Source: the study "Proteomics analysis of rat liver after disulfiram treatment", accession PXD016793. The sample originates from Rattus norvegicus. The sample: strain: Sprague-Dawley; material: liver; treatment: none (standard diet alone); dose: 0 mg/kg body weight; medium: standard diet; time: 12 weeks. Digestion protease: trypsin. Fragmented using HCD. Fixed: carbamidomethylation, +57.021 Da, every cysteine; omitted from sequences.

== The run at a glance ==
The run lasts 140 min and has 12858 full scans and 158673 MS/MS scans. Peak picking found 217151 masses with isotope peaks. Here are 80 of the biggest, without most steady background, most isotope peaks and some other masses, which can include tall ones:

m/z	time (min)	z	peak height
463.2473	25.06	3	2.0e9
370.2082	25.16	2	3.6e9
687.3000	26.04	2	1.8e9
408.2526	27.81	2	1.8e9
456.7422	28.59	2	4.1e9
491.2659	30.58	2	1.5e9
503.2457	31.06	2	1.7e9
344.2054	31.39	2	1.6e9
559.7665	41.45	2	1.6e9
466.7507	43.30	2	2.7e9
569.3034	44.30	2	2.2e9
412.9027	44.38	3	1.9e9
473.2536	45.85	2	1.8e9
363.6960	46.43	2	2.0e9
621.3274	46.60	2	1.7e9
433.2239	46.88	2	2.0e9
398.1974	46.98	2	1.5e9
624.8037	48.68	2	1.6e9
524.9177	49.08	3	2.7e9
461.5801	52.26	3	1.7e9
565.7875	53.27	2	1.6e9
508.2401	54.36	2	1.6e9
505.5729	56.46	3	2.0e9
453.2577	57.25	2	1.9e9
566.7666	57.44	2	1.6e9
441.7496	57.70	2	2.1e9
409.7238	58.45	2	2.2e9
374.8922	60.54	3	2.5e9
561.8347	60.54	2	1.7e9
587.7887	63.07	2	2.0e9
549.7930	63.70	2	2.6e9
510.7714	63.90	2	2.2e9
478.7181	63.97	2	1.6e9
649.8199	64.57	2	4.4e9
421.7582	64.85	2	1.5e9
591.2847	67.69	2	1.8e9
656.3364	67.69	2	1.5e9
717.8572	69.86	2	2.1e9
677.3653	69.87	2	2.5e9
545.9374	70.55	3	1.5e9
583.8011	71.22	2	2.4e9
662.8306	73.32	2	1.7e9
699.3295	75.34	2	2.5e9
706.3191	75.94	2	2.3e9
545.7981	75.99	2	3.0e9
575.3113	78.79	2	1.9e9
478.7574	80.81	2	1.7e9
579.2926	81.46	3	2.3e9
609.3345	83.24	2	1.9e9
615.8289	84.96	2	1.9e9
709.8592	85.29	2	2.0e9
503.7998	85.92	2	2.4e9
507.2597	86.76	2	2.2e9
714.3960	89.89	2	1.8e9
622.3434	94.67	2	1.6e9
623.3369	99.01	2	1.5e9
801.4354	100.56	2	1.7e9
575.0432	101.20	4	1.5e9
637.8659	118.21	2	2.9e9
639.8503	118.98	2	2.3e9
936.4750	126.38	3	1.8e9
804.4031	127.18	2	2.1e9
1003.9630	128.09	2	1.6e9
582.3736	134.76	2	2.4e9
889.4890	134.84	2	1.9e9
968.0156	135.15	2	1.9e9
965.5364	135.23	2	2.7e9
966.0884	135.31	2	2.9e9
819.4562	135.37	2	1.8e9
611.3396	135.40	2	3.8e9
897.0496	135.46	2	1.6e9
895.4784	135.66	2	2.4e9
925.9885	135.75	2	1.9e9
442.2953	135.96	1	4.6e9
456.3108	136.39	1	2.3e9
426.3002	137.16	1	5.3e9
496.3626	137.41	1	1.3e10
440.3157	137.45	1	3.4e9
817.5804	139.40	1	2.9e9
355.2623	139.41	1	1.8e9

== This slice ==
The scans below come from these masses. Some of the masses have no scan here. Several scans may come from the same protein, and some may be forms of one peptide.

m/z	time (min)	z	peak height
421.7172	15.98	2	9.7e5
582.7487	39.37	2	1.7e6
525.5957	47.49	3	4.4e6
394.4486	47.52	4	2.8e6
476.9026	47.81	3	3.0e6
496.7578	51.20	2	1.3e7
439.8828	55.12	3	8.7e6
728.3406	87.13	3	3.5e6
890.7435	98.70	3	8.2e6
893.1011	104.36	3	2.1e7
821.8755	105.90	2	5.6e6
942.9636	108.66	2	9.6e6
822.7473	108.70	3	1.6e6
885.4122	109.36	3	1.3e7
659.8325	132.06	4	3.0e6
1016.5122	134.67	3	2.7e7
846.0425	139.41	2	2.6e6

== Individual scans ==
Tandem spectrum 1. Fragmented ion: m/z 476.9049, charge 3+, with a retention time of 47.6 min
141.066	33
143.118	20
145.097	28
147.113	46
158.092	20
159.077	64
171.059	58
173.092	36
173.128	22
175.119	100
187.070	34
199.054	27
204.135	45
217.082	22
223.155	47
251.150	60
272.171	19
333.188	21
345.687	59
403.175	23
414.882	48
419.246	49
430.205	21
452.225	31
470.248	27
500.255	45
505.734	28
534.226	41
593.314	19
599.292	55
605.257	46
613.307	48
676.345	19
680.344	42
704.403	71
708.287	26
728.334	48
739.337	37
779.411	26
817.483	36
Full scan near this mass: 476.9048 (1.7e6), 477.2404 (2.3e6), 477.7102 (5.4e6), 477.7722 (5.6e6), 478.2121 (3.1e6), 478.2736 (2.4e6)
Interpreted peaks:
y1-NH3: 158.092
y1: 175.119
a2: 217.082
y3: 333.188
y4: 470.248
b10++: 599.292
Sequences that fit:
#1 DEFRPNLSHTGR (fairly confident, 90%)

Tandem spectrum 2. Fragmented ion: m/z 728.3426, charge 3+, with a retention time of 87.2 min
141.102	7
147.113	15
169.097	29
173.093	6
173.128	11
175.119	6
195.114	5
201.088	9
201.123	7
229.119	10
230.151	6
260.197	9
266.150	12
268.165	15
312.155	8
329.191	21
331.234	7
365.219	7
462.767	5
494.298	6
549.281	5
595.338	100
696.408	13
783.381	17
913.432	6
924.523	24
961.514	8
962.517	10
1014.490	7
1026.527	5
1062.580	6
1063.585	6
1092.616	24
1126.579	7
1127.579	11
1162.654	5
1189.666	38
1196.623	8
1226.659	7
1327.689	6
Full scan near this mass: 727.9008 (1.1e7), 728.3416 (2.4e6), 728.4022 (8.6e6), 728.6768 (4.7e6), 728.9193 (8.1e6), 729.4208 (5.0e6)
Interpreted peaks:
a2: 173.093
y1: 175.119
b2: 201.088
y4: 549.281
y6: 783.381
Sequences that fit:
#1 AEVM[+15.9949]VASHNEDTVSFTLCR picked at isotope +1 (tentative, 55%)

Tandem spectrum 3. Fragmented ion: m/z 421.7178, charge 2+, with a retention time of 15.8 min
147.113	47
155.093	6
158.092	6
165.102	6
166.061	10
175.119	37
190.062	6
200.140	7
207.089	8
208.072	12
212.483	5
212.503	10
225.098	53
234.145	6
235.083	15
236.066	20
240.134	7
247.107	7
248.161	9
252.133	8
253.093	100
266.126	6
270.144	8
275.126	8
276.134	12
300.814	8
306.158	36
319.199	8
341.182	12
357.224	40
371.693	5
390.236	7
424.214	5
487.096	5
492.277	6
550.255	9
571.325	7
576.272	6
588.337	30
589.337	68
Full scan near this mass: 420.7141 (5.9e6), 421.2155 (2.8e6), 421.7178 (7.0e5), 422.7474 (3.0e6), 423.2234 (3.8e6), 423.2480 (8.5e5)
Interpreted peaks: -
Sequences that fit: unidentified

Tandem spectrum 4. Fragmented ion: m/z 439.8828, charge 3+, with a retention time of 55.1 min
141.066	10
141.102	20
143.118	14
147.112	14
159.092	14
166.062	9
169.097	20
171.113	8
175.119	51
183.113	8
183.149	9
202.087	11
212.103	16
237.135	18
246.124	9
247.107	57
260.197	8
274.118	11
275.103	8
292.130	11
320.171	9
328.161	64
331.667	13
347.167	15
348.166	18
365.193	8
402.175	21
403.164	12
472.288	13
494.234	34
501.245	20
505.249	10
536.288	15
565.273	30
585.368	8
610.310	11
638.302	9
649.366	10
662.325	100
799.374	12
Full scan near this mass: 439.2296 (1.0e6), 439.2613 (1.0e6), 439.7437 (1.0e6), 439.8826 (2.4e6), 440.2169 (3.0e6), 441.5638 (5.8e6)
Interpreted peaks:
internal-PA-CO: 141.102
internal-PA: 169.097
y1: 175.119
internal-VH: 237.135
b2-H2O: 274.118
b2-NH3: 275.103
b2: 292.130
y6++: 331.667
y3: 347.167
internal-QVH: 365.193
b3-H2O: 402.175
b3-NH3: 403.164
y4: 494.234
b4-H2O: 501.245
y9-NH3++: 505.249
y5: 565.273
b5-H2O: 638.302
y6: 662.325
Sequences that fit:
#1 QYQVHPAFGDR (confident, 99%)

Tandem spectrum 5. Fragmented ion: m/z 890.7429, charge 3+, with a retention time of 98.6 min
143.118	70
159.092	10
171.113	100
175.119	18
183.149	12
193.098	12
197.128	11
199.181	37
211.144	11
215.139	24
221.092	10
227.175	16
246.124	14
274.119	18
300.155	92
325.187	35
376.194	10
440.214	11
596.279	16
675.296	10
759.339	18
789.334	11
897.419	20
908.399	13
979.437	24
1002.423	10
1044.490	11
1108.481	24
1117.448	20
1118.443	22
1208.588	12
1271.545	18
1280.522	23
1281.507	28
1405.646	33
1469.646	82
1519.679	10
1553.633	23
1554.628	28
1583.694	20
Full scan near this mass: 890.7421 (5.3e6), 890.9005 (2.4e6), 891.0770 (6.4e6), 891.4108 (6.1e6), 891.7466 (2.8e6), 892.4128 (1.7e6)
Interpreted peaks:
a2: 143.118
b2: 171.113
y1: 175.119
internal-PI-CO: 183.149
internal-GY-CO: 193.098
internal-PI: 211.144
internal-GY: 221.092
b3: 300.155
internal-PIN: 325.187
internal-DPIN: 440.214
y15++: 897.419
y7: 908.399
y8: 979.437
y9-CH4SO: 1044.490
y9: 1108.481
y10: 1271.545
y12-CH4SO: 1405.646
y12: 1469.646
y13: 1583.694
Sequences that fit:
#1 AVEIGYEDPINPTYEATNAM[+15.9949]YHR (fairly confident, 90%)
Looks chimeric with: LISWYDNEYGYSNR (2+, m/z 890.40): b2 227.175, y3 376.194, y5 596.279, y6 759.339, y8 1002.423, y9 1117.448, y10 1280.522, y12 1553.633

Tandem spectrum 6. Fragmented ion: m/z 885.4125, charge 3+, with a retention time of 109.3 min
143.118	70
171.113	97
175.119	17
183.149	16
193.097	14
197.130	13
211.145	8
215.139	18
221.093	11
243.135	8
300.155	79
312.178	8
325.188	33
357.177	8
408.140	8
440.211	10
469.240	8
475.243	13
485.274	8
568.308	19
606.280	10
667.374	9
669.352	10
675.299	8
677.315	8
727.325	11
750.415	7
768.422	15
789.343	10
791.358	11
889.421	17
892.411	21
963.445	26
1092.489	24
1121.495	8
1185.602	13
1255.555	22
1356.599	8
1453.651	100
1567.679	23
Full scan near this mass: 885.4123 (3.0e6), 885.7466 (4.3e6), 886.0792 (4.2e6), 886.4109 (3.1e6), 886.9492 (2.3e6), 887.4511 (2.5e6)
Compared with scan 5, this peptide measures about 15.99 Da lighter. The peaks in common include scan 5's b2, b3 and y1. Moved by the same mass: scan 5's y7 to 892.411, y8 to 963.445, y9 to 1092.489, y10 to 1255.555, y12 to 1453.651.
Interpreted peaks:
a2: 143.118
b2: 171.113
y1: 175.119
internal-PI-CO: 183.149
internal-GY-CO: 193.097
internal-PI: 211.145
internal-EI-CO: 215.139
internal-GY: 221.093
internal-EI: 243.135
b3: 300.155
y2: 312.178
internal-PIN: 325.188
internal-YED: 408.140
internal-DPIN: 440.211
y3: 475.243
y4: 606.280
y5: 677.315
y12++: 727.325
y6: 791.358
y15++: 889.421
y7: 892.411
y8: 963.445
y9: 1092.489
y19++: 1121.495
y10: 1255.555
y11: 1356.599
y12: 1453.651
y13: 1567.679
Sequences that fit:
#1 AVEIGYEDPINPTYEATNAMYHR (confident, 99%)

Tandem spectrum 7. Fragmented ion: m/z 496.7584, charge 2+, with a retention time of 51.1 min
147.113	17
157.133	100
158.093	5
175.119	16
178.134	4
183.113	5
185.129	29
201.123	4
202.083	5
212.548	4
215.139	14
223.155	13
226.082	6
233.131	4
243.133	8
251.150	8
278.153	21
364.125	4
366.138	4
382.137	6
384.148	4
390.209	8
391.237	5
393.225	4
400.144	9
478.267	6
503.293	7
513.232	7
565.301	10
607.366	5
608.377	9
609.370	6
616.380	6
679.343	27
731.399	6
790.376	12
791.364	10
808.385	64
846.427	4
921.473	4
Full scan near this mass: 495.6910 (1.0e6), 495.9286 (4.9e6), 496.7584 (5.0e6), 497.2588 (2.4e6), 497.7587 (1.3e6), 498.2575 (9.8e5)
Interpreted peaks:
y1: 147.113
a2: 157.133
internal-SI-H2O: 183.113
b2: 185.129
internal-SI: 201.123
internal-NS: 202.083
internal-LE-CO: 215.139
internal-LE: 243.133
y2: 278.153
y3: 391.237
y4: 478.267
y5: 565.301
y6: 679.343
y7-H2O: 790.376
y7-NH3: 791.364
y7: 808.385
y8: 921.473
Sequences that fit:
#1 ALENSSIMK (confident, 99%)

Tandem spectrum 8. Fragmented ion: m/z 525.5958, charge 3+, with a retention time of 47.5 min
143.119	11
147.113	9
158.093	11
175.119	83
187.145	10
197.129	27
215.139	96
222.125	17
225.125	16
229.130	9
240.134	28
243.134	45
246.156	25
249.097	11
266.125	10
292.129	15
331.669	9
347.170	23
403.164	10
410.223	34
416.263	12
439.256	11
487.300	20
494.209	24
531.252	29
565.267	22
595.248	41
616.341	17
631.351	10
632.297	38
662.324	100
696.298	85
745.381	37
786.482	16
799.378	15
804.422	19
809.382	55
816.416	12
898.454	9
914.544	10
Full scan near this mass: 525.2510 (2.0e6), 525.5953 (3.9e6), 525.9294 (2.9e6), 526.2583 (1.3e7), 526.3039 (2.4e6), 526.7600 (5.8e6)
Compared with scan 4, the neutral mass is about 257.14 Da heavier. The peaks in common include scan 4's y1, y3, y5, y6 and y6++.
Interpreted peaks:
y1-NH3: 158.093
y1: 175.119
b2-H2O: 240.134
y6++: 331.669
y3: 347.170
b4-H2O: 531.252
y5: 565.267
y6: 662.324
y7: 799.378
y8: 898.454
Sequences that fit:
#1 EKQYQVHPAFGDR (confident, 99%)

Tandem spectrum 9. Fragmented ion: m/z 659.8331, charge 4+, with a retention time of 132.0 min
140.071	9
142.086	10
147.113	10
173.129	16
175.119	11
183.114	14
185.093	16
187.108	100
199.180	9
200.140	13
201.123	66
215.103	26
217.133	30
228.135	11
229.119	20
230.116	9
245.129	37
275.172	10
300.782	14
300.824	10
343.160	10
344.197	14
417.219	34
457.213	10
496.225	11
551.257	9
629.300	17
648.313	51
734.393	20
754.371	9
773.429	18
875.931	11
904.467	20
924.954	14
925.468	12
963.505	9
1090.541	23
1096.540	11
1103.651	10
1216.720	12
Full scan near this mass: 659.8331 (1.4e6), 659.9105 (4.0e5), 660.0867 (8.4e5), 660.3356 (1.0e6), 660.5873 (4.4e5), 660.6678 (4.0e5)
Interpreted peaks: -
Sequences that fit: unassigned

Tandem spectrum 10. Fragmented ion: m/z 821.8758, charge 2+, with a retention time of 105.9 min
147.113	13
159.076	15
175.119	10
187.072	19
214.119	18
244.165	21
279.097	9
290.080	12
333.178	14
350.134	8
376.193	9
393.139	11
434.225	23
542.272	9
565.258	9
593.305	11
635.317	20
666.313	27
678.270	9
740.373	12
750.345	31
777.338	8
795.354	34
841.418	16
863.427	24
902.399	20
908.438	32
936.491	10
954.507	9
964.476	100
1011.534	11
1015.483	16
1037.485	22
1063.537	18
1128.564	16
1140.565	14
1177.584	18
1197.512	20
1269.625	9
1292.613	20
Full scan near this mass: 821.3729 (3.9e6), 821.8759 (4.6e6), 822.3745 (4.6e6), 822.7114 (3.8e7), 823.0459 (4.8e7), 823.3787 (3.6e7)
Interpreted peaks:
a2: 159.076
y1: 175.119
b2: 187.072
internal-NV: 214.119
internal-YD: 279.097
b3: 350.134
internal-YDN: 393.139
y5: 635.317
b6: 678.270
y6: 750.345
y7: 863.427
y8: 964.476
y9: 1063.537
y10: 1177.584
y11: 1292.613
Sequences that fit:
#1 DAYDNVTIDMELSR picked at isotope +1 (confident, 99%)

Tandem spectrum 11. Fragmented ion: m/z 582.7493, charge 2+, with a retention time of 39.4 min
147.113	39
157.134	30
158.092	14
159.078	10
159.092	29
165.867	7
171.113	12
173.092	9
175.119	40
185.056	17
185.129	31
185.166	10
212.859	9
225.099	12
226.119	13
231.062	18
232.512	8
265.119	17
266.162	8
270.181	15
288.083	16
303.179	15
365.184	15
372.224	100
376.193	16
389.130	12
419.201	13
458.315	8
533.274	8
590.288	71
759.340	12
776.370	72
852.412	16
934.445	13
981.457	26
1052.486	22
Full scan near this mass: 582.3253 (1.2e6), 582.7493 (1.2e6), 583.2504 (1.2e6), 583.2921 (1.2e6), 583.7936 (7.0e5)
Interpreted peaks:
y1-NH3: 158.092
internal-GT: 159.078
immonium W: 159.092
y1: 175.119
b2: 231.062
b3: 288.083
y2: 303.179
b4: 389.130
y4: 533.274
y5: 590.288
y6-NH3: 759.340
y6: 776.370
y8: 934.445
Sequences that fit:
#1 DDGTWGTEQR (confident, 99%)

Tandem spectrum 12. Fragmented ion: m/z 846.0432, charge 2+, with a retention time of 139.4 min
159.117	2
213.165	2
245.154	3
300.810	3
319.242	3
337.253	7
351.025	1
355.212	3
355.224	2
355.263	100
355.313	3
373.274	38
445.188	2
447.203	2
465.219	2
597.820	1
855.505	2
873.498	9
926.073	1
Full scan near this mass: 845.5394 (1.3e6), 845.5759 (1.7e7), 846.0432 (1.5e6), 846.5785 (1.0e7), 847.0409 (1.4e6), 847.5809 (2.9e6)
Interpreted peaks: -
Sequences that fit: not identified

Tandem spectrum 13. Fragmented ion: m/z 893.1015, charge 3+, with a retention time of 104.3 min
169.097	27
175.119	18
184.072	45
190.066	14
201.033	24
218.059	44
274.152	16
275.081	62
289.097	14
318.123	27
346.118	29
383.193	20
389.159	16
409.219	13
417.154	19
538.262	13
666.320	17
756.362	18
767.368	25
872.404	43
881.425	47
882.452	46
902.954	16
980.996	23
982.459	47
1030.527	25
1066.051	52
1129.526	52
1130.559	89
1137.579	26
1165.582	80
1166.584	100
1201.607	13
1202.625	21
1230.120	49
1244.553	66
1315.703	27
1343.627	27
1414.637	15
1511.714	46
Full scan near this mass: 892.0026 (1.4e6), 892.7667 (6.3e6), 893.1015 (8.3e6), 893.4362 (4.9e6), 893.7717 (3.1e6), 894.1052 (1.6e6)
Interpreted peaks:
internal-PA: 169.097
y1: 175.119
a2: 190.066
b2: 218.059
b3: 275.081
internal-CGA: 289.097
a4: 318.123
b4: 346.118
internal-PAVD: 383.193
a5: 389.159
y3: 409.219
b5: 417.154
y4: 538.262
y5: 666.320
y13++: 756.362
y6: 767.368
b9: 872.404
y16++: 902.954
y17++: 980.996
y8: 982.459
y18++: 1030.527
y19++: 1066.051
y9: 1129.526
a12: 1137.579
b12: 1165.582
b12 iso1: 1166.584
y22++: 1201.607
y23++: 1230.120
y10: 1244.553
y11: 1343.627
y13: 1511.714
Sequences that fit:
#1 GCGAAEAVRPPVPAVDFTNTQEAYR picked at isotope +1 (confident, 99%)

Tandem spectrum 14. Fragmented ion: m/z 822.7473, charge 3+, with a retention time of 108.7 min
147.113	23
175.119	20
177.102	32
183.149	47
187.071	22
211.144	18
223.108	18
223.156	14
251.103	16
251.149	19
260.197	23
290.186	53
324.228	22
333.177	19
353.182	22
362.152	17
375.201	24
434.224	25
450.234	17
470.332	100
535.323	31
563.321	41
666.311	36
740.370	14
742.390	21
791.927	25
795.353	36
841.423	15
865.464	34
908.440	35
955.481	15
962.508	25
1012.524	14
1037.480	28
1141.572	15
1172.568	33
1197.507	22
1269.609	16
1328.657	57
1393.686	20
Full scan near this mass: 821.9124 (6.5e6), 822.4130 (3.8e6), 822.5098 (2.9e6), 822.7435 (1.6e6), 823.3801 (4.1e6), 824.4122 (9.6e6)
Interpreted peaks:
y1: 175.119
b3-H2O: 362.152
y13++: 742.390
y14++: 791.927
y15++: 865.464
y17++: 962.508
Sequences that fit:
#1 MTFYGHFVAGEDQESIRPLIR (fairly confident, 90%)
Looks chimeric with: VIHNEFTLGEECELETMTGEK (3+, m/z 822.71): y1 147.113, y3 333.177, y4 434.224, y6 666.311, b6 740.370, y7 795.353, b7 841.423, y8 908.440, y9 1037.480, y10 1197.507, b11 1269.609

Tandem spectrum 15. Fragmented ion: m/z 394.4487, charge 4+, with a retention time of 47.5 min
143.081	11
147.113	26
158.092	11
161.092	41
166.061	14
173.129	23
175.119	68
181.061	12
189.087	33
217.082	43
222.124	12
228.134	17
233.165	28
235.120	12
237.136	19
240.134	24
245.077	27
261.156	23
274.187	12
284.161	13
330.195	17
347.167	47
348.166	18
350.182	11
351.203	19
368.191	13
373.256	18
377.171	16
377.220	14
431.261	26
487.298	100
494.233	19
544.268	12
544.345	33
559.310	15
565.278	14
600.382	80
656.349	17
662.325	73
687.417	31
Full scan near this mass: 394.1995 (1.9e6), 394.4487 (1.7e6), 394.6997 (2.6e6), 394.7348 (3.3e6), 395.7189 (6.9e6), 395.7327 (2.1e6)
The same neutral mass as scan 8, in a different charge state and at about the same time. Recurring here: that scan's y1, y3, y5 and y6.
Interpreted peaks:
y1-NH3: 158.092
y1: 175.119
b2-H2O: 240.134
y3: 347.167
b3-H2O: 368.191
y4: 494.233
y5: 565.278
y6: 662.325
Sequences that fit:
#1 EKQYQVHPAFGDR (fairly confident, 90%)
Looks chimeric with: TSINVVR (2+, m/z 394.74): b2 189.087, y2 274.187, y3 373.256, y4 487.298, y5 600.382, y6 687.417

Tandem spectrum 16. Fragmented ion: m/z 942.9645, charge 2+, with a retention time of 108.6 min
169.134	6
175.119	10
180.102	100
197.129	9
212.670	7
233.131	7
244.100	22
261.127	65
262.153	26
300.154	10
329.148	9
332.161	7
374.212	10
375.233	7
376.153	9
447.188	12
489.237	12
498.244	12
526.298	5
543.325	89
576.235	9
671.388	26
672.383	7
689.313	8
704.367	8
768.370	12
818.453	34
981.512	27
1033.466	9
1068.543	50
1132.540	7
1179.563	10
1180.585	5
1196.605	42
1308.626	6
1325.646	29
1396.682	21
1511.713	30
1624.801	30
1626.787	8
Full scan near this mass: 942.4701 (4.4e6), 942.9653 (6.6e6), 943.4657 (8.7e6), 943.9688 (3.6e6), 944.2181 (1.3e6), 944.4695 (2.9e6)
Interpreted peaks:
y1: 175.119
b2-CH4SO: 197.129
a2: 233.131
b2: 261.127
y2: 262.153
internal-IDA: 300.154
b3: 374.212
y3: 375.233
internal-M[+15.9949]ID: 376.153
internal-M[+15.9949]IDA: 447.188
b4: 489.237
y5-NH3: 526.298
y5: 543.325
y6: 671.388
b6: 689.313
y7: 818.453
y8: 981.512
y9: 1068.543
y10-NH3: 1179.563
y10: 1196.605
y11-NH3: 1308.626
y11: 1325.646
y12: 1396.682
y13: 1511.713
y14: 1624.801
Sequences that fit:
#1 LM[+15.9949]IDAEQSYFQPAISR (confident, 99%)

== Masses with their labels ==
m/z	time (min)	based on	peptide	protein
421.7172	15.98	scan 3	unlabelled	-
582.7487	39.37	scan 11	DDGTWGTEQR	Lgals1
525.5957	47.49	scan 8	EKQYQVHPAFGDR	Prodh
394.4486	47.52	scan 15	EKQYQVHPAFGDR	Prodh
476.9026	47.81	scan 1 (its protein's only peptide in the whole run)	DEFRPNLSHTGR	Ppil2 (rests on one peptide)
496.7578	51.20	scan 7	ALENSSIMK	Prodh
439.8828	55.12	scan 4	QYQVHPAFGDR	Prodh
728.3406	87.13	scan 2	AEVM[+15.9949]VASHNEDTVSFTLCR picked at isotope +1 (uncertain)	Prodh, if the peptide is right
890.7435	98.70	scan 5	AVEIGYEDPINPTYEATNAM[+15.9949]YHR	Prodh
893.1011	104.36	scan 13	GCGAAEAVRPPVPAVDFTNTQEAYR picked at isotope +1	Prodh
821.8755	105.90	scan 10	DAYDNVTIDMELSR picked at isotope +1	Prodh
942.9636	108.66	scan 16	LM[+15.9949]IDAEQSYFQPAISR	Prodh
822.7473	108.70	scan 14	MTFYGHFVAGEDQESIRPLIR	Prodh
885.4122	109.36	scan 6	AVEIGYEDPINPTYEATNAMYHR	Prodh
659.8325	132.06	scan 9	unlabelled	-
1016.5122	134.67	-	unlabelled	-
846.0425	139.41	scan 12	unlabelled	-

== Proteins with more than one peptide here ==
- Scans 4, 5, 6, 7, 8, 10, 13, 14, 15 and 16: 8 peptides of Proline dehydrogenase (Prodh, F1MAR6). These scans cover residues 65-89, 137-157, 204-216, 403-418, 444-457, 480-502 and 591-599 of its 626 residues. Scan 2 may belong here too.